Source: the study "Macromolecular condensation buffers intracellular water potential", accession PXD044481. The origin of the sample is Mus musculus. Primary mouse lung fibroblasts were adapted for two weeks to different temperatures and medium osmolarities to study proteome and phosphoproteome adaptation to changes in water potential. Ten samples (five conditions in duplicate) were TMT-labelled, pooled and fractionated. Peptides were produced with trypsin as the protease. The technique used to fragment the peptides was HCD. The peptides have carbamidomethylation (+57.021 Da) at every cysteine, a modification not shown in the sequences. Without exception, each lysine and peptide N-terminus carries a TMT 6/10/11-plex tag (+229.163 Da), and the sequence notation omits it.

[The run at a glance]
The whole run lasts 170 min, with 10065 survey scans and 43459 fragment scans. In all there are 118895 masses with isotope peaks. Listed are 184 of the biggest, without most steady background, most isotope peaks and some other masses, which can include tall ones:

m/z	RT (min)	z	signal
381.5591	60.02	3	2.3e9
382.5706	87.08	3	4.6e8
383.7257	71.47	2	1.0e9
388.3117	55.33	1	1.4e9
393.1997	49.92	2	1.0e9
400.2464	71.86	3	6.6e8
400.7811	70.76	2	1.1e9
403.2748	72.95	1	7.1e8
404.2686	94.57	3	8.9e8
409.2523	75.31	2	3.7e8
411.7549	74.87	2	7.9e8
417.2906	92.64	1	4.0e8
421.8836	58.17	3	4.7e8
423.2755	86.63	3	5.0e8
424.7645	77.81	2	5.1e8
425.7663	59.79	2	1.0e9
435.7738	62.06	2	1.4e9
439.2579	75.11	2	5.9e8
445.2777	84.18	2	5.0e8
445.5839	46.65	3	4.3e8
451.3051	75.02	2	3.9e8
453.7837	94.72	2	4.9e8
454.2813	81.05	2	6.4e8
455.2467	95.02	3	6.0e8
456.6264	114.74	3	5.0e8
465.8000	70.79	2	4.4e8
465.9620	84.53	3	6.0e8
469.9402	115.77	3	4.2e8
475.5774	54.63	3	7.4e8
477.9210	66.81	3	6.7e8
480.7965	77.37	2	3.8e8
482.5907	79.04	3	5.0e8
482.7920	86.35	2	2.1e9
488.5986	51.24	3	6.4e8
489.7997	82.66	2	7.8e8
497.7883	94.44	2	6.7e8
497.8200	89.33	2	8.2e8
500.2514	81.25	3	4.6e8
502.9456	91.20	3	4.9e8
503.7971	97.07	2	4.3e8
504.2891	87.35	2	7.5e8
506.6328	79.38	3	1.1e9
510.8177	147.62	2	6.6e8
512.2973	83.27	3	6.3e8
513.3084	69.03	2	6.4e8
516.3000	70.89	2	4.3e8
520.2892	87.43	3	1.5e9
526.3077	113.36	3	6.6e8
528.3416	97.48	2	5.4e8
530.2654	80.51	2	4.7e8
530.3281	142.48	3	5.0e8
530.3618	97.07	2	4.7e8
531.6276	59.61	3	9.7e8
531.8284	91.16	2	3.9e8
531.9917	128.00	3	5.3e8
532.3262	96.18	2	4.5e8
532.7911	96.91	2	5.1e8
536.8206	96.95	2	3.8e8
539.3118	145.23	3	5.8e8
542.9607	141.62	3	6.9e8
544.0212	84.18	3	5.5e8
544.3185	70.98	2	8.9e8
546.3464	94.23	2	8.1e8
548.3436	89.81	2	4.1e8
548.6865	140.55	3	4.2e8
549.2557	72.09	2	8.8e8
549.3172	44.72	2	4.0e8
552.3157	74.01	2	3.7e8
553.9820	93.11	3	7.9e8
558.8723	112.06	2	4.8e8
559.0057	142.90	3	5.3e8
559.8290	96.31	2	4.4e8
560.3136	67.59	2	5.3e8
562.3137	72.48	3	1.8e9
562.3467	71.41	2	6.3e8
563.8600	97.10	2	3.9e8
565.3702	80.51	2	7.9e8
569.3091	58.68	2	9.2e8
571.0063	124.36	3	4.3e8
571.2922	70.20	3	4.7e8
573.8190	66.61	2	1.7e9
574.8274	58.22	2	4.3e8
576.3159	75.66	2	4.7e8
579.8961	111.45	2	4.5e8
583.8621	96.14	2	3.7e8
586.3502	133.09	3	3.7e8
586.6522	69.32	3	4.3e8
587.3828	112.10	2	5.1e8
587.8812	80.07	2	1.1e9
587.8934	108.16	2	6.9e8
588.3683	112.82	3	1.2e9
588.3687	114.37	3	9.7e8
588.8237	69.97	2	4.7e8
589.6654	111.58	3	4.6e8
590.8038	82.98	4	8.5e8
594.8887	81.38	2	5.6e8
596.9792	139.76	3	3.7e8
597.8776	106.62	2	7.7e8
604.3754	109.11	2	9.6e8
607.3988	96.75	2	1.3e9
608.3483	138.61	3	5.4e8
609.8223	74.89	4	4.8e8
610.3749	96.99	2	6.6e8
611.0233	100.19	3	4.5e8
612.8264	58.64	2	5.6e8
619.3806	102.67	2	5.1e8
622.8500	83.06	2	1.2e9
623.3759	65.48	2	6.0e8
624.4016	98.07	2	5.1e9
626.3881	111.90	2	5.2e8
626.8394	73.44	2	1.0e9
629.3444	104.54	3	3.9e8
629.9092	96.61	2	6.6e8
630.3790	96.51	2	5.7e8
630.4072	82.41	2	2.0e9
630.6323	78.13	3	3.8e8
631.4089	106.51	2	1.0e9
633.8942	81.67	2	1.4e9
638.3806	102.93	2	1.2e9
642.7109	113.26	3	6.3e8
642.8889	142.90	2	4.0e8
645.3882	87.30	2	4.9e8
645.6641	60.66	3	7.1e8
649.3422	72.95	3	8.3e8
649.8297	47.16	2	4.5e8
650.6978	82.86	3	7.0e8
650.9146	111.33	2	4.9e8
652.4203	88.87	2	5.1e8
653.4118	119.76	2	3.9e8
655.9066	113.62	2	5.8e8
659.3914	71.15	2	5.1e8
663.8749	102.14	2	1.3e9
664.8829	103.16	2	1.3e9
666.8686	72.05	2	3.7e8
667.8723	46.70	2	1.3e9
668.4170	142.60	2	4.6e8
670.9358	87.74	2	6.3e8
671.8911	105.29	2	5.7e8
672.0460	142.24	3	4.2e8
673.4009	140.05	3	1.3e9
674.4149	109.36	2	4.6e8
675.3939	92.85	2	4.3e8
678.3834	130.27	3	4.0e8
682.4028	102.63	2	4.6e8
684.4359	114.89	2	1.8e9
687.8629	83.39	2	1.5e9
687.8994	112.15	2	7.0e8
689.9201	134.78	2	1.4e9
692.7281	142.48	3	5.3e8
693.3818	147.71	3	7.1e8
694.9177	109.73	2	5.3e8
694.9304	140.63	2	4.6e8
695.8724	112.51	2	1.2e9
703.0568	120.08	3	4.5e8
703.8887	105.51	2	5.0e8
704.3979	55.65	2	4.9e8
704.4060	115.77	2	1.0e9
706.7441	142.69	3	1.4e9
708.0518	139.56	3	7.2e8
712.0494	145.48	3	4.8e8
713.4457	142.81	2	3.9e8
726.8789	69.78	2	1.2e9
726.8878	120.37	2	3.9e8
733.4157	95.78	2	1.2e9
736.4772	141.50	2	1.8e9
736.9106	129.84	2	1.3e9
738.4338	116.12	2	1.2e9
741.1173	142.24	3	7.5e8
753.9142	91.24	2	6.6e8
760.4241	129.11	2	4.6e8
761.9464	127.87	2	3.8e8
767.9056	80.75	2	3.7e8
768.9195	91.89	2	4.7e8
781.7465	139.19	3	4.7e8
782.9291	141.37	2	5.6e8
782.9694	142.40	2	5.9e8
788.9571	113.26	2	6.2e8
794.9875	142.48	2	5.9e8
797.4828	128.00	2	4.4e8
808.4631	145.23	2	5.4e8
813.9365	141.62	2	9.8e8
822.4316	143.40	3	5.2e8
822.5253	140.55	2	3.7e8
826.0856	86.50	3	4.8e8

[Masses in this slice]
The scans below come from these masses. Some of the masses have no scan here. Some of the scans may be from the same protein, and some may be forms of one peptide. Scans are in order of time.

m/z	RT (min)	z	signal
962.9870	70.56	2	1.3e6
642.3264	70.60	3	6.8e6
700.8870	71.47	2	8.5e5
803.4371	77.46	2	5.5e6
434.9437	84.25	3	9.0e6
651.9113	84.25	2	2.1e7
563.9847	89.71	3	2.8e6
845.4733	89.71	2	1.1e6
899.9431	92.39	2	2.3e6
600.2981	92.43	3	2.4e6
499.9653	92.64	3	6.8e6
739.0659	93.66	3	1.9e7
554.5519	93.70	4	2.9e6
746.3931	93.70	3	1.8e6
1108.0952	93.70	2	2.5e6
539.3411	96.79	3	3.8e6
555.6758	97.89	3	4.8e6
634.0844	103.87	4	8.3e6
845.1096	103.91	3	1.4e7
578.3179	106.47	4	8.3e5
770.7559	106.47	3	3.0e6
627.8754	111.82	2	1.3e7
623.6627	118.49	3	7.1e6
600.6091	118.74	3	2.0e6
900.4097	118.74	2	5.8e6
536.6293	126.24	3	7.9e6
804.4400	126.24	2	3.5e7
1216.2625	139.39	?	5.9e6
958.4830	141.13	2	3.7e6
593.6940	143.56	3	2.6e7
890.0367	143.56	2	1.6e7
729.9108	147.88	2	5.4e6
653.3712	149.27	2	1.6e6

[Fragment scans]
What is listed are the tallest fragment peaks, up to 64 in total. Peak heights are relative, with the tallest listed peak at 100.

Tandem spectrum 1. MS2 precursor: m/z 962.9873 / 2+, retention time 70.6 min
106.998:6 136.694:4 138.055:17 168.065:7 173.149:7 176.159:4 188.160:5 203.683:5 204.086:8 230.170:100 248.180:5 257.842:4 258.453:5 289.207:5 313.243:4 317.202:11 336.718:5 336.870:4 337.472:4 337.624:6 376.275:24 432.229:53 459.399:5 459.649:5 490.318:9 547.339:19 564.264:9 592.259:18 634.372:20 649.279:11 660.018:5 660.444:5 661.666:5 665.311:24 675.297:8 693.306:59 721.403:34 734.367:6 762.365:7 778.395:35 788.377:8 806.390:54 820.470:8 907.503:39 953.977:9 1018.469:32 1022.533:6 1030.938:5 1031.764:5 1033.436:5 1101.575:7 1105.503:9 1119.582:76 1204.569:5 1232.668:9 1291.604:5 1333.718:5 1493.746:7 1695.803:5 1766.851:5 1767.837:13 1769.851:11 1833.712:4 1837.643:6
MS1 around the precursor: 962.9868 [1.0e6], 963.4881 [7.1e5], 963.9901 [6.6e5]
Assignment: SDCTLPDSVSSGNK, confident
Protein: Ribosome quality control complex subunit TCF25 (Tcf25, Q8R3L2)
Peaks accounted for:
| m/z | ion |
|---|---|
| 230.170 | tag ion |
| 1119.582 | y9 |
| 693.306 | b4 |
| 806.390 | b5 |
| 432.229 | b2 |
| 907.503 | y7 |
| 778.395 | a5 |
| 721.403 | y5 |
| 1018.469 | b7 |
| 665.311 | a4 |
| 376.275 | y1 |
| 634.372 | y4 |
| 547.339 | y3 |
| 592.259 | b3 |
| 317.202 | b1 |
| 1232.668 | y10 |
| 564.264 | a3 |
| 1105.503 | b8 |
| 490.318 | y2 |
| 953.977 | precursor-H2O++ |
| 820.470 | y6 |
| 788.377 | b5-H2O |
| 675.297 | b4-H2O |
| 1493.746 | y12 |
| 1101.575 | y9-H2O |
| 1022.533 | y8 |
| 289.207 | a1 |
| 1204.569 | b9 |
| 1333.718 | y11 |
| 1291.604 | b10 |

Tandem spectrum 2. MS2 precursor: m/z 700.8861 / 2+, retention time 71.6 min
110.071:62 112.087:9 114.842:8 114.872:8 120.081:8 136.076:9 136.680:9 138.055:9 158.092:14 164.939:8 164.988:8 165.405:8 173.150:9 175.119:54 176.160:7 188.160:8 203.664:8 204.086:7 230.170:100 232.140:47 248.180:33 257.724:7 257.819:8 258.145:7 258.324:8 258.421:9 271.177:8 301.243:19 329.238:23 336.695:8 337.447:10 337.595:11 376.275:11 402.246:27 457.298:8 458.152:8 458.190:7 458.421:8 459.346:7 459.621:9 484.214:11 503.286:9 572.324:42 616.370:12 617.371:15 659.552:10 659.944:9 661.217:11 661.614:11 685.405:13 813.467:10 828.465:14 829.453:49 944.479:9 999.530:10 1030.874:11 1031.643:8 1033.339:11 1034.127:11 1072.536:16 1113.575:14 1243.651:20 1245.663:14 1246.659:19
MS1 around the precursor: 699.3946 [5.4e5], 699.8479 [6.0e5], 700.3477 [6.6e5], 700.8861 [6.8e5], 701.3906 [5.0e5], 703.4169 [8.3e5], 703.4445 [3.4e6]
Assignment: VQDLQGEGGIR, confident
Protein: Zinc finger protein Helios (Ikzf2, P81183)
Peaks accounted for:
| m/z | ion |
|---|---|
| 230.170 | tag ion |
| 175.119 | y1 |
| 829.453 | y8 |
| 572.324 | b3 |
| 402.246 | y4 |
| 329.238 | b1 |
| 301.243 | a1 |
| 1072.536 | y10 |
| 158.092 | y1-NH3 |
| 1113.575 | b9 |
| 685.405 | b4 |
| 813.467 | b5 |
| 999.530 | b7 |
| 112.087 | immonium R-NH3 |
| 944.479 | y9 |
| 457.298 | b2 |
| 271.177 | y2-NH3 |

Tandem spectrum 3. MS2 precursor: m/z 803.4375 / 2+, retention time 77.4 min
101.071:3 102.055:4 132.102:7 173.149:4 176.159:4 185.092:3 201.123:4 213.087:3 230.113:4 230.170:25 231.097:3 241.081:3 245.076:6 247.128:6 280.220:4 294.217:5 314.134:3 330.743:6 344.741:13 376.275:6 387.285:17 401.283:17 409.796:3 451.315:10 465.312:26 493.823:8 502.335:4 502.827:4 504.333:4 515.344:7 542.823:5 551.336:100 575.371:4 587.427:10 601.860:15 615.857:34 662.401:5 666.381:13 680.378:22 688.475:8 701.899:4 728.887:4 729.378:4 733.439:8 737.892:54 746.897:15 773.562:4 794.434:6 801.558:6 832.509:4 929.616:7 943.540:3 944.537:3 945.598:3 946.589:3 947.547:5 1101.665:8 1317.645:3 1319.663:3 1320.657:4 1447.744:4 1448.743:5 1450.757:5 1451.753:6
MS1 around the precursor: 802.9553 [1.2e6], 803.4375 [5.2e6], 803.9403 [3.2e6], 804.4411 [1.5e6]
Assignment: KTIQGDEEDL, confident
Protein: Alpha-soluble NSF attachment protein (Napa, Q9DB05)
Peaks accounted for:
| m/z | ion |
|---|---|
| 551.336 | b6++ |
| 737.892 | b9++ |
| 615.857 | b7++ |
| 230.170 | tag ion |
| 680.378 | b8++ |
| 587.427 | b1 |
| 1101.665 | b6 |
| 493.823 | b5++ |
| 688.475 | b2 |
| 132.102 | y1 |
| 929.616 | b4 |
| 247.128 | y2 |
| 245.076 | internal DE |
| 801.558 | b3 |
| 794.434 | precursor-H2O++ |
| 542.823 | b6-NH3++ |
| 102.055 | immonium E |
| 773.562 | a3 |
| 728.887 | b9-H2O++ |
| 729.378 | b9-NH3++ |
| 101.071 | immonium Q |

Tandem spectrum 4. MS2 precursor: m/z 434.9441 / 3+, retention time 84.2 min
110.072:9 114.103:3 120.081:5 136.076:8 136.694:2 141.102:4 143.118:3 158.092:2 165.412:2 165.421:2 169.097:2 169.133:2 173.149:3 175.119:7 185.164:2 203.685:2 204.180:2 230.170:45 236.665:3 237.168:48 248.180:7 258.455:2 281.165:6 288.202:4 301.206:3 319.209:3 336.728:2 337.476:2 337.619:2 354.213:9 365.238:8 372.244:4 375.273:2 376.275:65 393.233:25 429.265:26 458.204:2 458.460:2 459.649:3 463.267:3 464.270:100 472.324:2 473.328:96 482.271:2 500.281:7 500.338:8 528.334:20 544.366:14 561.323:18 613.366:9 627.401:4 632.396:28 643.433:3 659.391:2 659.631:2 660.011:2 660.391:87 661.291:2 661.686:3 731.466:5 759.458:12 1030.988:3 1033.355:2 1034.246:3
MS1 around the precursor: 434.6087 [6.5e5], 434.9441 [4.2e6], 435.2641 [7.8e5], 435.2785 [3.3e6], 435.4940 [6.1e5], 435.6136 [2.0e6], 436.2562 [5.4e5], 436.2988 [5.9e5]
Assignment: YAPVVAPK, confident
Protein: Lipoma-preferred partner homolog (Lpp, Q8BFW7)
Peaks accounted for:
| m/z | ion |
|---|---|
| 464.270 | b2 |
| 473.328 | y2 |
| 660.391 | b4 |
| 376.275 | y1 |
| 237.168 | y2++ |
| 230.170 | tag ion |
| 632.396 | a4 |
| 429.265 | precursor-NH3+++ |
| 393.233 | b1 |
| 561.323 | b3 |
| 544.366 | y3 |
| 759.458 | b5 |
| 136.076 | immonium Y |
| 365.238 | a1 |
| 731.466 | a5 |
| 141.102 | internal AP-CO |
| 643.433 | y4 |
| 169.097 | internal AP |

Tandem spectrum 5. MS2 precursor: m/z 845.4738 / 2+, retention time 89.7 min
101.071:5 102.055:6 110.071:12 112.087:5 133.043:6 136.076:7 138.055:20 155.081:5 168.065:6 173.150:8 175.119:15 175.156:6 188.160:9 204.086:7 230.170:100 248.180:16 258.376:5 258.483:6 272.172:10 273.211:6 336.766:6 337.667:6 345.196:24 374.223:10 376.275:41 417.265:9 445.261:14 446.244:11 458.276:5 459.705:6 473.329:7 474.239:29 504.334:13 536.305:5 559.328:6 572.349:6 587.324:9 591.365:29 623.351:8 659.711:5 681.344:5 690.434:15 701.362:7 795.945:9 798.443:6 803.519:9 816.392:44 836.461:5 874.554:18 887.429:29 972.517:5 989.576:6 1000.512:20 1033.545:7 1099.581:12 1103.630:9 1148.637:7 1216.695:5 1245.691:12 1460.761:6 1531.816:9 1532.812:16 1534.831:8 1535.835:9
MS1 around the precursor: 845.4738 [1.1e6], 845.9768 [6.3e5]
Assignment: DEINDALVSQK, confident
Protein: Serine/threonine-protein kinase MARK1 (Mark1, Q8VHJ5)
Peaks accounted for:
| m/z | ion |
|---|---|
| 230.170 | tag ion |
| 816.392 | b5 |
| 376.275 | y1 |
| 591.365 | y3 |
| 474.239 | b2 |
| 887.429 | b6 |
| 345.196 | b1 |
| 1000.512 | b7 |
| 874.554 | y6 |
| 690.434 | y4 |
| 504.334 | y2 |
| 1099.581 | b8 |
| 446.244 | a2 |
| 587.324 | b3 |
| 803.519 | y5 |
| 1103.630 | y8 |
| 701.362 | b4 |
| 102.055 | immonium E |
| 559.328 | a3 |
| 989.576 | y7 |
| 101.071 | immonium Q |
| 836.461 | precursor-H2O++ |
| 972.517 | a7 |

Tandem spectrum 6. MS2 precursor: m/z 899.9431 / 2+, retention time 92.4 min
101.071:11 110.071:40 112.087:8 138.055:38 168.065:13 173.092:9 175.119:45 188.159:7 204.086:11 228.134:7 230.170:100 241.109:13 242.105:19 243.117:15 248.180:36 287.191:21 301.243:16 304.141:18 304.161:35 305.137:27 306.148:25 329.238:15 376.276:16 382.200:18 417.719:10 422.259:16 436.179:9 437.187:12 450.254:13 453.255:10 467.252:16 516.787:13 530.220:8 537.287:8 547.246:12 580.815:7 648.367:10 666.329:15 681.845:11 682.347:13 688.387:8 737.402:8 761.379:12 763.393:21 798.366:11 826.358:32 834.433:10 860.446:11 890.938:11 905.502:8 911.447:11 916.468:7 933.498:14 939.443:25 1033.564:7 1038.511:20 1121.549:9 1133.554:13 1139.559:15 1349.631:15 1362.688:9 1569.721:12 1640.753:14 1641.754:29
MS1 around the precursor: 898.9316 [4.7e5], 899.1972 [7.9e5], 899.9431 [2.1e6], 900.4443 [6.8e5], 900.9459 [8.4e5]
Assignment: GYSECIVTIGGEER, confident
Protein: Gigaxonin (Gan, Q8CA72)
Peaks accounted for:
| m/z | ion |
|---|---|
| 230.170 | tag ion |
| 175.119 | y1 |
| 304.161 | y2 |
| 826.358 | b5 |
| 939.443 | b6 |
| 287.191 | b1 |
| 1038.511 | b7 |
| 422.259 | a2 |
| 666.329 | b4 |
| 1349.631 | y12 |
| 1139.559 | b8 |
| 450.254 | b2 |
| 1133.554 | y10 |
| 761.379 | y7 |
| 547.246 | y5 |
| 860.446 | y8 |
| 911.447 | a6 |
| 890.938 | precursor-H2O++ |
| 798.366 | a5 |
| 1121.549 | b8-H2O |
| 537.287 | b3 |
| 530.220 | y5-NH3 |
| 112.087 | immonium R-NH3 |
| 228.134 | internal IGG |

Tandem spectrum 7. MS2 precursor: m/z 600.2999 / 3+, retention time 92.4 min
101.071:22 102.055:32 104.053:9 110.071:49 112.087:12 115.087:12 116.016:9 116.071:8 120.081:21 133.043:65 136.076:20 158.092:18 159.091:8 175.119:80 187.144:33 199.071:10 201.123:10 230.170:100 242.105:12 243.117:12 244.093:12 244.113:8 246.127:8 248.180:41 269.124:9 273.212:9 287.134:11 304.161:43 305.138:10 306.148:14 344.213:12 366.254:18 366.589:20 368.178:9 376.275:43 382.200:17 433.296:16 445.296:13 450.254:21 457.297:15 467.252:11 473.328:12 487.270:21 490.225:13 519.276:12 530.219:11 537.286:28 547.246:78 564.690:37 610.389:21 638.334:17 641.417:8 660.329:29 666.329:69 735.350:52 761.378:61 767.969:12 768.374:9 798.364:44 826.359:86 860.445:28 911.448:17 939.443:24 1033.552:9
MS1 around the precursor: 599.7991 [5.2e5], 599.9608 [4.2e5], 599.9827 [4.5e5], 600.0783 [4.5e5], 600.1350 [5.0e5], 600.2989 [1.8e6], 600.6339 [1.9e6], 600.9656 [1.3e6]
Same neutral mass as scan 6, in a different charge state and at about the same time. Shared peaks include that scan's b4, b5, b6, y1, y2, y5, y7 and y8.
Assignment: GYSECIVTIGGEER, confident
Protein: Gigaxonin (Gan, Q8CA72)
Peaks accounted for:
| m/z | ion |
|---|---|
| 230.170 | tag ion |
| 826.359 | b5 |
| 175.119 | y1 |
| 547.246 | y5 |
| 666.329 | b4 |
| 133.043 | immonium C(cam) |
| 761.378 | y7 |
| 798.364 | a5 |
| 304.161 | y2 |
| 102.055 | immonium E |
| 660.329 | y6 |
| 860.445 | y8 |
| 537.286 | b3 |
| 939.443 | b6 |
| 450.254 | b2 |
| 487.270 | y9++ |
| 136.076 | immonium Y |
| 158.092 | y1-NH3 |
| 638.334 | a4 |
| 911.448 | a6 |
| 490.225 | y4 |
| 244.093 | internal GGE |
| 112.087 | immonium R-NH3 |
| 519.276 | b3-H2O |
| 530.219 | y5-NH3 |
| 287.134 | y2-NH3 |
| 201.123 | internal VT |

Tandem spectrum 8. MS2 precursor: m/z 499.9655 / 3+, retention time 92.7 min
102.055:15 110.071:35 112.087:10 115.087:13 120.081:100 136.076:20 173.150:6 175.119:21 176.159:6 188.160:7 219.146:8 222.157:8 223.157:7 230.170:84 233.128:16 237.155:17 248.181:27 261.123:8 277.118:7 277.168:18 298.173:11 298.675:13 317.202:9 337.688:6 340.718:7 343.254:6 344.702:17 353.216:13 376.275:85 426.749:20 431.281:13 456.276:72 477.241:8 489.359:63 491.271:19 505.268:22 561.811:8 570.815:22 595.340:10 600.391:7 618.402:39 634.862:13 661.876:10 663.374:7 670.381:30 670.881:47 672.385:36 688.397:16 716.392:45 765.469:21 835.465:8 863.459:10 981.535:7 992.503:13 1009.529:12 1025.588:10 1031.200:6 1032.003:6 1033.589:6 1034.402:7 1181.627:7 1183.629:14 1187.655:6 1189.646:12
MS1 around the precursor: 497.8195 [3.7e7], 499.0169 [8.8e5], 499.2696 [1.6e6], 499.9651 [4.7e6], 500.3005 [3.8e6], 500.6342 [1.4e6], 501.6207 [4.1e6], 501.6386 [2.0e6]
Assignment: SRPYFELK, confident
Protein: SH3 domain-binding protein 5-like (Sh3bp5l, Q99LH9)
Peaks accounted for:
| m/z | ion |
|---|---|
| 120.081 | immonium F |
| 376.275 | y1 |
| 230.170 | tag ion |
| 456.276 | b2-NH3 |
| 489.359 | y2 |
| 716.392 | b4-NH3 |
| 618.402 | y3 |
| 505.268 | b6++ |
| 765.469 | y4 |
| 136.076 | immonium Y |
| 277.168 | b3-NH3++ |
| 237.155 | b2++ |
| 233.128 | internal PY-CO |
| 102.055 | immonium E |
| 992.503 | b6-NH3 |
| 1009.529 | b6 |
| 1025.588 | y6 |
| 863.459 | b5-NH3 |
| 112.087 | immonium R-NH3 |
| 317.202 | b1 |
| 261.123 | internal PY |
| 561.811 | b7++ |
| 600.391 | y3-H2O |
| 981.535 | a6 |
| 277.118 | internal FE |

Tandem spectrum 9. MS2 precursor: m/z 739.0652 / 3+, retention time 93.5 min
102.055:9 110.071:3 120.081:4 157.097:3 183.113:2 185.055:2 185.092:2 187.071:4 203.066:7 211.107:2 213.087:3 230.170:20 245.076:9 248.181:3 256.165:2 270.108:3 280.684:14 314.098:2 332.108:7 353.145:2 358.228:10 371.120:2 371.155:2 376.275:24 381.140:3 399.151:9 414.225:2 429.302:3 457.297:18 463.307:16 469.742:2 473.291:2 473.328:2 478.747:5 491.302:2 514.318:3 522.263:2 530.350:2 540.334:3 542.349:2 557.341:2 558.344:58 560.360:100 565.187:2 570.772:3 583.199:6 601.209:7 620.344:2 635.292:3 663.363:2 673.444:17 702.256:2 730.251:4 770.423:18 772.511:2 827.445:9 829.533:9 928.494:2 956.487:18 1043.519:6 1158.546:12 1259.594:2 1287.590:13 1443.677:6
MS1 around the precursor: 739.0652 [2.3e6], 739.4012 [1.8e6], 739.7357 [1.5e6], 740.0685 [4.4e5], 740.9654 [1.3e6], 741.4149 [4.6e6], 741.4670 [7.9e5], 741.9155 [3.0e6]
Assignment: QVTPDGESDEVGVIPSK, confident
Protein: Disks large homolog 1 (Dlg1, Q811D0)
Peaks accounted for:
| m/z | ion |
|---|---|
| 560.360 | y3 |
| 558.344 | b3 |
| 376.275 | y1 |
| 230.170 | tag ion |
| 956.487 | b7 |
| 770.423 | b5 |
| 457.297 | b2 |
| 673.444 | y4 |
| 463.307 | y2 |
| 280.684 | y3++ |
| 1287.590 | b10 |
| 1158.546 | b9 |
| 358.228 | b1 |
| 827.445 | b6 |
| 829.533 | y6 |
| 102.055 | immonium E |
| 245.076 | internal DE |
| 399.151 | internal PDGE |
| 601.209 | internal PDGESD |
| 203.066 | internal SD |
| 332.108 | internal ESD |
| 1443.677 | b12 |
| 1043.519 | b8 |
| 187.071 | internal GE |
| 270.108 | internal PDG |
| 540.334 | b3-H2O |
| 213.087 | internal PD |
| 157.097 | internal VG |
| 429.302 | a2 |
| 542.349 | y3-H2O |
| 314.098 | internal ESD-H2O |
| 185.055 | internal SD-H2O |
| 371.155 | internal TPDG |
| 256.165 | internal VGV |
| 928.494 | a7 |
| 772.511 | y5 |
| 185.092 | internal PS |
| 530.350 | a3 |
| 1259.594 | a10 |

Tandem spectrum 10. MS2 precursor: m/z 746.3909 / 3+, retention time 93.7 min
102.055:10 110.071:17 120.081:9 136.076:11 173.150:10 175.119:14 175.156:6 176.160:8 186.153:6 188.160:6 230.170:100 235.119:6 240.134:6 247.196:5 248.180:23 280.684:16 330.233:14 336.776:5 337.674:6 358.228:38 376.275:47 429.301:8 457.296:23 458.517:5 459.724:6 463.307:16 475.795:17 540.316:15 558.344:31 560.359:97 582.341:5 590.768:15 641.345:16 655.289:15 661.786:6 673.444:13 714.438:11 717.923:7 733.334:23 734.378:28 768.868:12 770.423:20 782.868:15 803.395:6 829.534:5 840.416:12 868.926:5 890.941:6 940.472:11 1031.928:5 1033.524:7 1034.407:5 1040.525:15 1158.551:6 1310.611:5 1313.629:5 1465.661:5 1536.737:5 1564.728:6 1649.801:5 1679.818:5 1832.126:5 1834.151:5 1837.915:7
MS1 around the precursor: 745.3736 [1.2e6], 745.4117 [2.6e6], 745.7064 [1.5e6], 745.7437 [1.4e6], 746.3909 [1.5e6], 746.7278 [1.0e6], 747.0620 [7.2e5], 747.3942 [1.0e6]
Assignment: no reliable match

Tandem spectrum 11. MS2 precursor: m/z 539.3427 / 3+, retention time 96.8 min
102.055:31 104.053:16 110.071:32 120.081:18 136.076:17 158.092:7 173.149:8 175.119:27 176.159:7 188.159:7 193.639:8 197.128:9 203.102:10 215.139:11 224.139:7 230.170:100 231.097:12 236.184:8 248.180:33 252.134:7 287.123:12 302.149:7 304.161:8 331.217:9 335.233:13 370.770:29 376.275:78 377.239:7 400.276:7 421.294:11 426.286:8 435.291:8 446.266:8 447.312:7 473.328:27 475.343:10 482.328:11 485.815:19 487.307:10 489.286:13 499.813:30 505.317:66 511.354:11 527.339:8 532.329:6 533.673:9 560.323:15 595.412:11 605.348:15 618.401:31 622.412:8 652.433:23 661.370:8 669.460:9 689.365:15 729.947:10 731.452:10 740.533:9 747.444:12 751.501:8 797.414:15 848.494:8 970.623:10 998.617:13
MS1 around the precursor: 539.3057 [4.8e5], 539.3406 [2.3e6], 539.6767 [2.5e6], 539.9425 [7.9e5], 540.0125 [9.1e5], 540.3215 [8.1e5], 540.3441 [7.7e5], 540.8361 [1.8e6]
Assignment: RLIGVTEIEK, confident
Protein: 1-acyl-sn-glycerol-3-phosphate acyltransferase gamma (Agpat3, Q9D517)
Peaks accounted for:
| m/z | ion |
|---|---|
| 230.170 | tag ion |
| 376.275 | y1 |
| 505.317 | y2 |
| 102.055 | immonium E |
| 618.401 | y3 |
| 499.813 | b7++ |
| 652.433 | b4-NH3 |
| 335.233 | b4++ |
| 998.617 | b7 |
| 747.444 | y4 |
| 482.328 | b2-NH3 |
| 595.412 | b3-NH3 |
| 487.307 | y2-H2O |
| 970.623 | a7 |
| 669.460 | b4 |
| 751.501 | b5-NH3 |
| 426.286 | b6-H2O++ |
| 193.639 | b1++ |
| 848.494 | y5 |
| 435.291 | b6++ |

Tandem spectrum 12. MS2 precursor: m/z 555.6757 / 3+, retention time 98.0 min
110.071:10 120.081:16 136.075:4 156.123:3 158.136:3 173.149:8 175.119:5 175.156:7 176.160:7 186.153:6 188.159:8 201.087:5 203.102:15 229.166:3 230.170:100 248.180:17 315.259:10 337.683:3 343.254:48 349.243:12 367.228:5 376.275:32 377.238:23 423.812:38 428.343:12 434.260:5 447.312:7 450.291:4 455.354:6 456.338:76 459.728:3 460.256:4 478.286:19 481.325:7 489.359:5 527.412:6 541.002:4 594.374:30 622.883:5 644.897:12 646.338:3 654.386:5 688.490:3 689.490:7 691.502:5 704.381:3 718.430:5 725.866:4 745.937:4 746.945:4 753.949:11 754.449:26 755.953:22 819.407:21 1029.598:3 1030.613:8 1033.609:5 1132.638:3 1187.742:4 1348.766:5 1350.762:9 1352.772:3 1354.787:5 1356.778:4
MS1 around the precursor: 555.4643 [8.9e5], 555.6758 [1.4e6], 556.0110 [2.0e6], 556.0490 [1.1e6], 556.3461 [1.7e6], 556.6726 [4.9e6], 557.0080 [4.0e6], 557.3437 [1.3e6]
Assignment: FTPEDLKK, confident
Protein: Centrosomal protein of 41 kDa (Cep41, Q99NF3)
Peaks accounted for:
| m/z | ion |
|---|---|
| 230.170 | tag ion |
| 423.812 | y3++ |
| 376.275 | y1 |
| 594.374 | y6++ |
| 377.238 | b1 |
| 819.407 | b5 |
| 478.286 | b2 |
| 120.081 | immonium F |
| 349.243 | a1 |
| 644.897 | y7++ |
| 481.325 | y4++ |
| 450.291 | a2 |
| 1187.742 | y6 |
| 704.381 | b4 |

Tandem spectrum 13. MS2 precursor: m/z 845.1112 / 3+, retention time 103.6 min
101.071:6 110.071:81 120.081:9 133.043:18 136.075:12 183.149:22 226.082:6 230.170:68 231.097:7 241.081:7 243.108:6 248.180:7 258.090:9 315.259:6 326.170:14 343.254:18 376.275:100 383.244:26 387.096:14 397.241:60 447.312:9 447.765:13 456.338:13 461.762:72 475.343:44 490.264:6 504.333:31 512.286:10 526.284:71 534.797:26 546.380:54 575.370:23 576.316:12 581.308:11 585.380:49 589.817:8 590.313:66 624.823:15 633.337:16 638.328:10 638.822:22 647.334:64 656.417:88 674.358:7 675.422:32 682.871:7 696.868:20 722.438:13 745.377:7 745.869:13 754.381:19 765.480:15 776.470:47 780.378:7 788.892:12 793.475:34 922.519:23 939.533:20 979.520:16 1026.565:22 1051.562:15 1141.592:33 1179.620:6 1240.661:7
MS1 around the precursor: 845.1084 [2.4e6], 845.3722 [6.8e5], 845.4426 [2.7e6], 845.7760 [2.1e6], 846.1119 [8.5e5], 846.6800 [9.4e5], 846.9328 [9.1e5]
Assignment: LLEAHEEQNVDSYTEAVK, confident
Protein: Alpha-soluble NSF attachment protein (Napa, Q9DB05)
Peaks accounted for:
| m/z | ion |
|---|---|
| 376.275 | y1 |
| 656.417 | b4 |
| 110.071 | immonium H |
| 461.762 | b6++ |
| 526.284 | b7++ |
| 230.170 | tag ion |
| 590.313 | b8++ |
| 647.334 | b9++ |
| 397.241 | b5++ |
| 546.380 | y3 |
| 585.380 | b3 |
| 776.470 | y5 |
| 475.343 | y2 |
| 793.475 | b5 |
| 1141.592 | y8 |
| 675.422 | y4 |
| 922.519 | b6 |
| 1026.565 | y7 |
| 638.822 | b9-NH3++ |
| 939.533 | y6 |
| 696.868 | b10++ |
| 754.381 | b11++ |
| 343.254 | b1 |
| 1051.562 | b7 |
| 765.480 | a5 |
| 745.869 | b11-NH3++ |
| 456.338 | b2 |
| 136.075 | immonium Y |
| 788.892 | b12-H2O++ |
| 581.308 | b8-H2O++ |
| 638.328 | b9-H2O++ |
| 1240.661 | y9 |
| 745.377 | b11-H2O++ |
| 231.097 | internal TE |
| 243.108 | internal QN |
| 315.259 | a1 |
| 1179.620 | b8 |
| 101.071 | immonium Q |

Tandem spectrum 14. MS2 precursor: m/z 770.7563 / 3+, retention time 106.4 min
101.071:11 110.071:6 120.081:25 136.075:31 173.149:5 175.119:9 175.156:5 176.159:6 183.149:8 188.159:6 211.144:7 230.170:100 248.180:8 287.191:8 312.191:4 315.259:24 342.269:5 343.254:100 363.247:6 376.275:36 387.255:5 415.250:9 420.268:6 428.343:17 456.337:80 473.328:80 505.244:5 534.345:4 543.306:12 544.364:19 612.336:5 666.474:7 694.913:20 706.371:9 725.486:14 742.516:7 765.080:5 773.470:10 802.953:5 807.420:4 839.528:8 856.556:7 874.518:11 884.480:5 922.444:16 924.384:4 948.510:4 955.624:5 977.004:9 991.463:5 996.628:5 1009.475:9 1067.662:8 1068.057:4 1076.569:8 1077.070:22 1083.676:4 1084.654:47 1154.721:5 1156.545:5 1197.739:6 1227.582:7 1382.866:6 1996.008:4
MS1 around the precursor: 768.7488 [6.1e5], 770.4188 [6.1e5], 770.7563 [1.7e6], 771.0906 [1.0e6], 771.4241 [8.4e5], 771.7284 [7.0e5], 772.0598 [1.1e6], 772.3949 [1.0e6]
Assignment: GQQYTDSFAQVNPLRK, confident
Protein: Glutathione S-transferase theta-3 (Gstt3, Q99L20)
Peaks accounted for:
| m/z | ion |
|---|---|
| 230.170 | tag ion |
| 376.275 | y1 |
| 136.075 | immonium Y |
| 120.081 | immonium F |
| 694.913 | y10++ |
| 922.444 | b6 |
| 725.486 | y4-NH3 |
| 543.306 | b3 |
| 101.071 | immonium Q |
| 415.250 | b2 |
| 1009.475 | b7 |
| 706.371 | b4 |
| 287.191 | b1 |
| 839.528 | y5-NH3 |
| 856.556 | y5 |
| 1227.582 | b9 |
| 742.516 | y4 |
| 420.268 | y5-NH3++ |
| 363.247 | y4-NH3++ |
| 765.080 | precursor-NH3+++ |
| 387.255 | a2 |
| 1154.721 | y8 |
| 991.463 | b7-H2O |
| 955.624 | y6 |
| 884.480 | y13++ |
| 802.953 | y12++ |
| 1156.545 | b8 |
| 807.420 | b5 |
| 1083.676 | y7 |
| 948.510 | y14++ |

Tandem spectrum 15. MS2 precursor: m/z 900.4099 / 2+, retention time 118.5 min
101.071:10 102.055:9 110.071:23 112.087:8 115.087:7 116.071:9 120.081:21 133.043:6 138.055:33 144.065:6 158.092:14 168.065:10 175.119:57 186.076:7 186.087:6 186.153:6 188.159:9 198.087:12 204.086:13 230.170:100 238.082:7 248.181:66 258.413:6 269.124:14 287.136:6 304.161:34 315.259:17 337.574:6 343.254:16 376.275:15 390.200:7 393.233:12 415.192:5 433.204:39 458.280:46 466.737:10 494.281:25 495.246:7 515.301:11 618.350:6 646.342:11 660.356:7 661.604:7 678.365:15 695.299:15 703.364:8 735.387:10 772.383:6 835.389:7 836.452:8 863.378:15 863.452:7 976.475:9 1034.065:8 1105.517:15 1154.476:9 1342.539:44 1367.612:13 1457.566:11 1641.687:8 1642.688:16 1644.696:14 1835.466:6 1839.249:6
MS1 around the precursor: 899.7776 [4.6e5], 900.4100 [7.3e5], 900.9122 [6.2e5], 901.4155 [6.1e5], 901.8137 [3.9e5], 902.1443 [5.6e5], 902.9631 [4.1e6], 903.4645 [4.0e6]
Assignment: LDGMGCLEFDEER, confident
Protein: Core-binding factor subunit beta (Cbfb, Q08024)
Peaks accounted for:
| m/z | ion |
|---|---|
| 230.170 | tag ion |
| 175.119 | y1 |
| 458.280 | b2 |
| 1342.539 | y11 |
| 433.204 | y3 |
| 304.161 | y2 |
| 120.081 | immonium F |
| 315.259 | a1 |
| 343.254 | b1 |
| 1105.517 | b8 |
| 695.299 | y5 |
| 158.092 | y1-NH3 |
| 1367.612 | b10 |
| 646.342 | b4 |
| 1457.566 | y12 |
| 515.301 | b3 |
| 976.475 | b7 |
| 102.055 | immonium E |
| 1154.476 | y9 |
| 112.087 | immonium R-NH3 |
| 703.364 | b5 |
| 390.200 | internal LEF |
| 618.350 | a4 |
| 133.043 | immonium C(cam) |
| 287.136 | y2-NH3 |
| 415.192 | y3-H2O |

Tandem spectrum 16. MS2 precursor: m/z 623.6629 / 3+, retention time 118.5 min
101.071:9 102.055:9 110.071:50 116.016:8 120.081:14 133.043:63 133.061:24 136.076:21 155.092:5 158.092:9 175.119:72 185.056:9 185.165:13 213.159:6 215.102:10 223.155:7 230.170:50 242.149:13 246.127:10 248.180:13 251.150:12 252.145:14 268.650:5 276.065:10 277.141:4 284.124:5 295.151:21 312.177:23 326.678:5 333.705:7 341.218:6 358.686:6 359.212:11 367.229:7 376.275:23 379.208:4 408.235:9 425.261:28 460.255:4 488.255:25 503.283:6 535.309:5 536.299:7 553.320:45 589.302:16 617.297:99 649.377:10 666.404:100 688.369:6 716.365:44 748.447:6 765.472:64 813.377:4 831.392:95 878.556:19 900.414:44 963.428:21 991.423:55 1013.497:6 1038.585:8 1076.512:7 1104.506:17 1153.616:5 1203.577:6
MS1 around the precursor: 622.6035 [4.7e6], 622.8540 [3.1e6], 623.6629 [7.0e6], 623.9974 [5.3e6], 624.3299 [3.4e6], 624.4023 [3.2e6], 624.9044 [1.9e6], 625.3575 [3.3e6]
Assignment: EEEVDCLVLQLHR, confident
Protein: MIF4G domain-containing protein (Mif4gd, Q3UBZ5)
Peaks accounted for:
| m/z | ion |
|---|---|
| 666.404 | y5 |
| 617.297 | b3 |
| 831.392 | b5 |
| 175.119 | y1 |
| 765.472 | y6 |
| 133.043 | immonium C(cam) |
| 991.423 | b6 |
| 230.170 | tag ion |
| 110.071 | immonium H |
| 553.320 | y4 |
| 716.365 | b4 |
| 425.261 | y3 |
| 488.255 | b2 |
| 312.177 | y2 |
| 963.428 | a6 |
| 295.151 | y2-NH3 |
| 878.556 | y7 |
| 1104.506 | b7 |
| 589.302 | a3 |
| 185.165 | internal LV-CO |
| 242.149 | internal LQ |
| 251.150 | internal LH |
| 359.212 | b1 |
| 649.377 | y5-NH3 |
| 276.065 | internal DC |
| 215.102 | internal VD |
| 101.071 | immonium Q |
| 408.235 | y3-NH3 |
| 158.092 | y1-NH3 |
| 102.055 | immonium E |
| 1038.585 | y8 |
| 1076.512 | a7 |
| 223.155 | internal LH-CO |
| 333.705 | y5++ |
| 688.369 | a4 |
| 213.159 | internal LV |
| 341.218 | internal VLQ |
| 748.447 | y6-NH3 |
| 1203.577 | b8 |
| 535.309 | y4-H2O |
| 1153.616 | y9 |
| 268.650 | y4-NH3++ |
| 813.377 | b5-H2O |
| 379.208 | internal QLH |
| 460.255 | a2 |

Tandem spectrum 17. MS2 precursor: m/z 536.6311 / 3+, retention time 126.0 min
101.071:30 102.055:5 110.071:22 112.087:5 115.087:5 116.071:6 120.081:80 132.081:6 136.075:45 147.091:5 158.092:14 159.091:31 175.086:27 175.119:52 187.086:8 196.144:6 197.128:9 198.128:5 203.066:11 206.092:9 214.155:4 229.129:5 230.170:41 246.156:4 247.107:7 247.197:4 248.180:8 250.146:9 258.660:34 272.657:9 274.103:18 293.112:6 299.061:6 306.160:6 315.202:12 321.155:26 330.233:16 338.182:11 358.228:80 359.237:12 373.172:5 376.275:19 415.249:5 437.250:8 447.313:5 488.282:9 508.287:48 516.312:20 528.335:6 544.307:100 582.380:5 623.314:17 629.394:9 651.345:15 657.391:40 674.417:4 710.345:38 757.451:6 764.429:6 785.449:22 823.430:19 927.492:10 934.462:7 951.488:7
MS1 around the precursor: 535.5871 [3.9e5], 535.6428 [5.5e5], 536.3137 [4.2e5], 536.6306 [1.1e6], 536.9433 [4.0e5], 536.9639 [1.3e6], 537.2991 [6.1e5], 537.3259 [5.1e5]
Assignment: QWIQISDAVYR, confident
Protein: Protein Niban 2 (Niban2, Q8R1F1)
Peaks accounted for:
| m/z | ion |
|---|---|
| 544.307 | b2 |
| 358.228 | b1 |
| 175.119 | y1 |
| 508.287 | y4 |
| 136.075 | immonium Y |
| 230.170 | tag ion |
| 657.391 | b3 |
| 710.345 | y6 |
| 159.091 | immonium W |
| 101.071 | immonium Q |
| 321.155 | y2-NH3 |
| 785.449 | b4 |
| 516.312 | a2 |
| 823.430 | y7 |
| 274.103 | internal SDA |
| 623.314 | y5 |
| 330.233 | a1 |
| 158.092 | y1-NH3 |
| 338.182 | y2 |
| 203.066 | internal SD |
| 629.394 | a3 |
| 437.250 | y3 |
| 951.488 | y8 |
| 934.462 | y8-NH3 |
| 757.451 | a4 |
| 112.087 | immonium R-NH3 |
| 373.172 | internal SDAV |

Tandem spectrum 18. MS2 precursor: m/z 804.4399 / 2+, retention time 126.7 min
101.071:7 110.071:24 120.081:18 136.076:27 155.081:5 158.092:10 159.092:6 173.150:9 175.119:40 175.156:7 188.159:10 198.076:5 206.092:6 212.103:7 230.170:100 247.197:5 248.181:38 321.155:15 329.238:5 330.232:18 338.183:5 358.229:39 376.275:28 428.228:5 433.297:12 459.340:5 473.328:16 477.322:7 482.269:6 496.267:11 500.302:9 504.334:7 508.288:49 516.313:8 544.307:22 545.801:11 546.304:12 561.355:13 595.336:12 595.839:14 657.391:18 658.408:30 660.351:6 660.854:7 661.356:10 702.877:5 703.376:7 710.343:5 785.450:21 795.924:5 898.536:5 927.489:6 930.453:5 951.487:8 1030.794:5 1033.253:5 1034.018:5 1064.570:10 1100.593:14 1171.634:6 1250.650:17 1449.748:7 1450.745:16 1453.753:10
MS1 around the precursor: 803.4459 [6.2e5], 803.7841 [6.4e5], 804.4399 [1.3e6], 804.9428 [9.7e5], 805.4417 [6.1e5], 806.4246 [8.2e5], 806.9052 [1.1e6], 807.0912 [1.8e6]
The same neutral mass as scan 17, in a different charge state. The peaks in common include that scan's b2, b3, b4, y1, y2, y4, y6 and y8.
Assignment: QWIQISDAVYR, confident
Protein: Protein Niban 2 (Niban2, Q8R1F1)
Peaks accounted for:
| m/z | ion |
|---|---|
| 230.170 | tag ion |
| 508.288 | y4 |
| 175.119 | y1 |
| 358.229 | b1 |
| 136.076 | immonium Y |
| 544.307 | b2 |
| 785.450 | b4 |
| 330.232 | a1 |
| 657.391 | b3 |
| 1250.650 | y10 |
| 321.155 | y2-NH3 |
| 1100.593 | b7 |
| 1064.570 | y9 |
| 158.092 | y1-NH3 |
| 951.487 | y8 |
| 516.313 | a2 |
| 101.071 | immonium Q |
| 159.092 | immonium W |
| 1171.634 | b8 |
| 428.228 | internal WIQ |
| 898.536 | b5 |
| 338.183 | y2 |
| 710.343 | y6 |
| 795.924 | precursor-NH3++ |

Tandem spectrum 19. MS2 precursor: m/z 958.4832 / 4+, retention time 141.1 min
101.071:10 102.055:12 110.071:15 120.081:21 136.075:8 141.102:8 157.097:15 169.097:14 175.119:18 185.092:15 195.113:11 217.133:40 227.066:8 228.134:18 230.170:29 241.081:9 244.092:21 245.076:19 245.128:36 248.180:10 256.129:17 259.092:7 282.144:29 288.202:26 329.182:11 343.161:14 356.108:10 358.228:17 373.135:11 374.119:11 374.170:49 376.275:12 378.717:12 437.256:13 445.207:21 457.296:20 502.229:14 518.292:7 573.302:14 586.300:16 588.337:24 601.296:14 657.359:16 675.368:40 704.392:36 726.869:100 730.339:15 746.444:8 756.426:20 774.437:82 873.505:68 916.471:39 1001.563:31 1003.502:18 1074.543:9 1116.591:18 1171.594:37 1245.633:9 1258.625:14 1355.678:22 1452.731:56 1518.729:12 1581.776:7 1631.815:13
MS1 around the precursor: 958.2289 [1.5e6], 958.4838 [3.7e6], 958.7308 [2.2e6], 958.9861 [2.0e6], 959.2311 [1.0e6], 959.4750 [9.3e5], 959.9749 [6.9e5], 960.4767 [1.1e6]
Assignment: QVMSVVQDEESGLP(+15.99)FEAGVEPPSPASPDSVTELR selected as M+2, probable
Protein: Protein Niban 2 (Niban2, Q8R1F1)
Peaks accounted for:
| m/z | ion |
|---|---|
| 726.869 | y14++ |
| 774.437 | b5 |
| 873.505 | b6 |
| 1452.731 | y14 |
| 675.368 | b4 |
| 916.471 | y8 |
| 1171.594 | y11 |
| 704.392 | y6 |
| 1001.563 | b7 |
| 230.170 | tag ion |
| 282.144 | internal PPS |
| 288.202 | y2 |
| 588.337 | b3 |
| 1355.678 | y13 |
| 120.081 | immonium F |
| 244.092 | internal QD |
| 756.426 | b5-H2O |
| 457.296 | b2 |
| 245.076 | internal DE |
| 1116.591 | b8 |
| 228.134 | internal VQ |
| 1003.502 | y9 |
| 175.119 | y1 |
| 358.228 | b1 |
| 256.129 | internal SPA |
| 657.359 | b4-H2O |
| 586.300 | y11++ |
| 157.097 | internal GV |
| 185.092 | internal PS |
| 343.161 | internal VQD |
| 169.097 | internal PA |
| 1258.625 | y12 |
| 1631.815 | b13 |
| 102.055 | immonium E |
| 1518.729 | b12 |
| 373.135 | internal QDE |
| 374.119 | internal DEE |
| 195.113 | internal PP |
| 356.108 | internal DEE-H2O |
| 101.071 | immonium Q |
| 1245.633 | b9 |
| 1074.543 | y10 |
| 241.081 | internal EE-H2O |
| 227.066 | internal DE-H2O |
| 746.444 | a5 |
| 141.102 | internal PA-CO |
| 259.092 | internal EE |
| 1581.776 | y15 |
| 518.292 | y4 |

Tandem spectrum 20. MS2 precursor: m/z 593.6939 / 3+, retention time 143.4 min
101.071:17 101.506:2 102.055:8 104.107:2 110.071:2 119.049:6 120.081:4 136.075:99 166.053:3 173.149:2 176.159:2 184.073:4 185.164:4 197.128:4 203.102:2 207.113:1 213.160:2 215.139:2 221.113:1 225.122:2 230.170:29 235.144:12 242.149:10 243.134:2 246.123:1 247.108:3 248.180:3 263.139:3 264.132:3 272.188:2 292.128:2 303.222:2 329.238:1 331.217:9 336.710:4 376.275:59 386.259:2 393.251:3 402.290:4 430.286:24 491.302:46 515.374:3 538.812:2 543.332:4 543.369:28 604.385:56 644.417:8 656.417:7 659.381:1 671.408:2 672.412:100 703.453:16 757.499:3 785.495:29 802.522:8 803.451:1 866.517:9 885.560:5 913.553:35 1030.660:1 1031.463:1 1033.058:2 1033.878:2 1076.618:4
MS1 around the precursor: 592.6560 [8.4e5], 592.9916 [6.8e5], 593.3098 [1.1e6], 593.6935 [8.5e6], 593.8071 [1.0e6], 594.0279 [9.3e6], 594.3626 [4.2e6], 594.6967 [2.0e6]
Assignment: TVLELQYVLDK, confident
Protein: Caprin-1 (Caprin1, Q60865)
Peaks accounted for:
| m/z | ion |
|---|---|
| 672.412 | b4 |
| 136.075 | immonium Y |
| 376.275 | y1 |
| 604.385 | y3 |
| 491.302 | y2 |
| 913.553 | b6 |
| 230.170 | tag ion |
| 785.495 | b5 |
| 543.369 | b3 |
| 430.286 | b2 |
| 101.071 | immonium Q |
| 703.453 | y4 |
| 235.144 | internal YV-CO |
| 242.149 | internal LQ |
| 331.217 | b1 |
| 866.517 | y5 |
| 102.055 | immonium E |
| 644.417 | a4 |
| 885.560 | a6 |
| 185.164 | internal VL-CO |
| 1076.618 | b7 |
| 402.290 | a2 |
| 263.139 | internal YV |
| 757.499 | a5 |
| 264.132 | internal QY-CO |
| 515.374 | a3 |
| 243.134 | internal LE |
| 225.122 | internal LE-H2O |
| 213.160 | internal VL |
| 215.139 | internal LE-CO |
| 303.222 | a1 |
| 292.128 | internal QY |

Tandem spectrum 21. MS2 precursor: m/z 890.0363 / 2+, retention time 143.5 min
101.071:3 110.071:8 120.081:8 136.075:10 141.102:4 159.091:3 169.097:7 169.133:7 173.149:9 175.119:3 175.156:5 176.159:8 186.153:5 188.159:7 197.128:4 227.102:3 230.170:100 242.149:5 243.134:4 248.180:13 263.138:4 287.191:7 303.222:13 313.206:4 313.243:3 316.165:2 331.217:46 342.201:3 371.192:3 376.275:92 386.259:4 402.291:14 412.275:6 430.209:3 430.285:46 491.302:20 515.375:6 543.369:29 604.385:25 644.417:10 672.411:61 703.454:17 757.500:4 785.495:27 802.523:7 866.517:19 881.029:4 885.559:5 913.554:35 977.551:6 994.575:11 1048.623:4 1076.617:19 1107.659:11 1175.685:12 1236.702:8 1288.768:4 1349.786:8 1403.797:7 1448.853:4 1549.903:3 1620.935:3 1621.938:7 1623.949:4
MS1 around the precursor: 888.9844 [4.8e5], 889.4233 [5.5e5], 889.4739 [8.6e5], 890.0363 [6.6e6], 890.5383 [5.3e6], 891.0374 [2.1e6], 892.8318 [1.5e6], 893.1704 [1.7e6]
The same neutral mass as scan 20, in a different charge state and at about the same time. The peaks in common include that scan's b5, b6, b7, y1, y2, y3, y4 and y5.
Assignment: TVLELQYVLDK, confident
Protein: Caprin-1 (Caprin1, Q60865)
Peaks accounted for:
| m/z | ion |
|---|---|
| 230.170 | tag ion |
| 376.275 | y1 |
| 672.411 | b4 |
| 331.217 | b1 |
| 430.285 | b2 |
| 913.554 | b6 |
| 543.369 | b3 |
| 785.495 | b5 |
| 604.385 | y3 |
| 491.302 | y2 |
| 1076.617 | b7 |
| 866.517 | y5 |
| 703.454 | y4 |
| 402.291 | a2 |
| 303.222 | a1 |
| 1175.685 | b8 |
| 1107.659 | y7 |
| 994.575 | y6 |
| 644.417 | a4 |
| 136.075 | immonium Y |
| 1349.786 | y9 |
| 1236.702 | y8 |
| 1403.797 | b10 |
| 412.275 | b2-H2O |
| 977.551 | y6-NH3 |
| 515.375 | a3 |
| 885.559 | a6 |
| 242.149 | internal LQ |
| 1448.853 | y10 |
| 757.500 | a5 |
| 243.134 | internal LE |
| 1048.623 | a7 |
| 263.138 | internal YV |
| 881.029 | precursor-H2O++ |
| 1288.768 | b9 |
| 101.071 | immonium Q |
| 342.201 | internal VLE |
| 371.192 | internal ELQ |

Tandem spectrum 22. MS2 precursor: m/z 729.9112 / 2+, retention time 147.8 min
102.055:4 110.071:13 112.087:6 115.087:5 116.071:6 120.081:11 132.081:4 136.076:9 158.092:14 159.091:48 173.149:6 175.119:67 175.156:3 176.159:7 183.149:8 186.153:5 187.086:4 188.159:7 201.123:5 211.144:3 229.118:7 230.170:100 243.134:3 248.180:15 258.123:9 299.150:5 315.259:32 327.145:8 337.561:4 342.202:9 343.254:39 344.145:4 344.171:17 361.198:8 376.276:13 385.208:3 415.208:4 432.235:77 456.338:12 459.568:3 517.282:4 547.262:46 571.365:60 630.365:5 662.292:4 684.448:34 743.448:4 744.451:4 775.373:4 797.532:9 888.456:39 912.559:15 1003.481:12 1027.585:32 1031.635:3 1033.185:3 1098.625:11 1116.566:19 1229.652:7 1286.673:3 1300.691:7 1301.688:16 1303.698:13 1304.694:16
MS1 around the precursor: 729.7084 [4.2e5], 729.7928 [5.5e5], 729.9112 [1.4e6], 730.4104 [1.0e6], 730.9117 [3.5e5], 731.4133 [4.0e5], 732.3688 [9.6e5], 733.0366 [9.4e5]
Assignment: ILDLIDDAWR, confident
Protein: Anaphase-promoting complex subunit 13 (Anapc13, Q8R034)
Peaks accounted for:
| m/z | ion |
|---|---|
| 230.170 | tag ion |
| 432.235 | y3 |
| 175.119 | y1 |
| 571.365 | b3 |
| 159.091 | immonium W |
| 547.262 | y4 |
| 343.254 | b1 |
| 888.456 | y7 |
| 684.448 | b4 |
| 315.259 | a1 |
| 1027.585 | b7 |
| 1116.566 | y9 |
| 344.171 | y2-NH3 |
| 912.559 | b6 |
| 158.092 | y1-NH3 |
| 456.338 | b2 |
| 1003.481 | y8 |
| 1098.625 | b8 |
| 342.202 | internal LDL |
| 797.532 | b5 |
| 258.123 | internal AW |
| 361.198 | y2 |
| 229.118 | internal LD |
| 112.087 | immonium R-NH3 |
| 201.123 | internal LD-CO |
| 344.145 | internal IDD |
| 415.208 | y3-NH3 |
| 662.292 | y5 |
| 775.373 | y6 |

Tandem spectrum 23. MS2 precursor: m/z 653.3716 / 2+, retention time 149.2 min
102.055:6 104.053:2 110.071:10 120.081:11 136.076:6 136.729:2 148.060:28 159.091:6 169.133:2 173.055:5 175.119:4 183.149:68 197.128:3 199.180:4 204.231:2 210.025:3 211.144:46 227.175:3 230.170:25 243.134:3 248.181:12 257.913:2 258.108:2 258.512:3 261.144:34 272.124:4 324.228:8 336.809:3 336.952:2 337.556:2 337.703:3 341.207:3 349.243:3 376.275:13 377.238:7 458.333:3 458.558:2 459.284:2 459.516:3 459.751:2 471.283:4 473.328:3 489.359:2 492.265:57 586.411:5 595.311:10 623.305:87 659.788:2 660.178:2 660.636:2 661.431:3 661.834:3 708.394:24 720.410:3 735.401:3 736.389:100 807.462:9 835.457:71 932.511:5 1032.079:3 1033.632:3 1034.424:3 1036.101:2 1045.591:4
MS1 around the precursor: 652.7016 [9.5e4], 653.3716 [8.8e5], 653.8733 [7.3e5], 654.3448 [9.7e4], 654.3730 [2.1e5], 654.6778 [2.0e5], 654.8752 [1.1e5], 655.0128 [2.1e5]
Assignment: FDMIVPILE, confident
Protein: Scaffold protein ILK (Ilk, O55222)
Peaks accounted for:
| m/z | ion |
|---|---|
| 736.389 | b4 |
| 623.305 | b3 |
| 835.457 | b5 |
| 183.149 | internal PI-CO |
| 492.265 | b2 |
| 211.144 | internal PI |
| 261.144 | y2 |
| 148.060 | y1 |
| 230.170 | tag ion |
| 708.394 | a4 |
| 120.081 | immonium F |
| 595.311 | a3 |
| 807.462 | a5 |
| 324.228 | internal PIL |
| 377.238 | b1 |
| 102.055 | immonium E |
| 932.511 | b6 |
| 471.283 | y4 |
| 1045.591 | b7 |
| 199.180 | internal IL-CO |
| 227.175 | internal IL |
| 197.128 | internal VP |
| 349.243 | a1 |
| 243.134 | y2-H2O |
| 104.053 | immonium M |
| 169.133 | internal VP-CO |

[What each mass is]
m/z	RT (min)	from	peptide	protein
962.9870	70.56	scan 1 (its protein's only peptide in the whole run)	SDCTLPDSVSSGNK	Tcf25 (rests on one peptide)
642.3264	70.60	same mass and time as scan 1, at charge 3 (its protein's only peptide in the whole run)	SDCTLPDSVSSGNK	Tcf25 (rests on one peptide)
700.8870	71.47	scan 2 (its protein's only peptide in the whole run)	VQDLQGEGGIR	Ikzf2 (rests on one peptide)
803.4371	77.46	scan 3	KTIQGDEEDL	Napa
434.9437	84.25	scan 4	YAPVVAPK	Lpp
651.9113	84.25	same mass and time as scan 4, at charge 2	YAPVVAPK	Lpp
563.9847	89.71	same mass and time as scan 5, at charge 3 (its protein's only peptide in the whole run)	DEINDALVSQK	Mark1 (rests on one peptide)
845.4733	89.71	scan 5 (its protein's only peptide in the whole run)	DEINDALVSQK	Mark1 (rests on one peptide)
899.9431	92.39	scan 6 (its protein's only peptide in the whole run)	GYSECIVTIGGEER	Gan (rests on one peptide)
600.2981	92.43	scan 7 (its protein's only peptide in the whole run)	GYSECIVTIGGEER	Gan (rests on one peptide)
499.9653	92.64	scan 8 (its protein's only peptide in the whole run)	SRPYFELK	Sh3bp5l (rests on one peptide)
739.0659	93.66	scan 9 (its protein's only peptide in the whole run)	QVTPDGESDEVGVIPSK	Dlg1 (rests on one peptide)
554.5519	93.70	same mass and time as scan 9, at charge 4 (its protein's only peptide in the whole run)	QVTPDGESDEVGVIPSK	Dlg1 (rests on one peptide)
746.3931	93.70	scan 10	no label	-
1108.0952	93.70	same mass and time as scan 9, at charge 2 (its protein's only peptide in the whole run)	QVTPDGESDEVGVIPSK	Dlg1 (rests on one peptide)
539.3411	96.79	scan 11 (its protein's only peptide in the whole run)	RLIGVTEIEK	Agpat3 (rests on one peptide)
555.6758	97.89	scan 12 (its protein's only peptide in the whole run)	FTPEDLKK	Cep41 (rests on one peptide)
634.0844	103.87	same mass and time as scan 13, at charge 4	LLEAHEEQNVDSYTEAVK	Napa
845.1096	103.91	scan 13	LLEAHEEQNVDSYTEAVK	Napa
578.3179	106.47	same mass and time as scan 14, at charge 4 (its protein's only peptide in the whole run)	GQQYTDSFAQVNPLRK	Gstt3 (rests on one peptide)
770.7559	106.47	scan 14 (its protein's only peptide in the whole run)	GQQYTDSFAQVNPLRK	Gstt3 (rests on one peptide)
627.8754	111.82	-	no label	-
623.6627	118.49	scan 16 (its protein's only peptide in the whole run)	EEEVDCLVLQLHR	Mif4gd (rests on one peptide)
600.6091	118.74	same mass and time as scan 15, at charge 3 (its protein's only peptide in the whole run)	LDGMGCLEFDEER	Cbfb (rests on one peptide)
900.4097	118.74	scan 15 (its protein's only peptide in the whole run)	LDGMGCLEFDEER	Cbfb (rests on one peptide)
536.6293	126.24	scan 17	QWIQISDAVYR	Niban2
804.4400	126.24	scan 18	QWIQISDAVYR	Niban2
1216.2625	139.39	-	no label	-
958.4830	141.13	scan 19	QVMSVVQDEESGLP(+15.99)FEAGVEPPSPASPDSVTELR selected as M+2	Niban2
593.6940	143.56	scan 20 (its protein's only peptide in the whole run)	TVLELQYVLDK	Caprin1 (rests on one peptide)
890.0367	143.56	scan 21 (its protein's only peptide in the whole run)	TVLELQYVLDK	Caprin1 (rests on one peptide)
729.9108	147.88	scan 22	ILDLIDDAWR	Anapc13
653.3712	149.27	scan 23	FDMIVPILE	Ilk

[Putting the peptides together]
- Scans 3 and 13: 2 peptides of Alpha-soluble NSF attachment protein (Napa, Q9DB05). These scans cover residues 247-264 and 285-294 of its 295 residues.
- Scans 17, 18 and 19: 2 peptides of Protein Niban 2 (Niban2, Q8R1F1). These scans cover residues 267-277 and 625-658 of its 749 residues.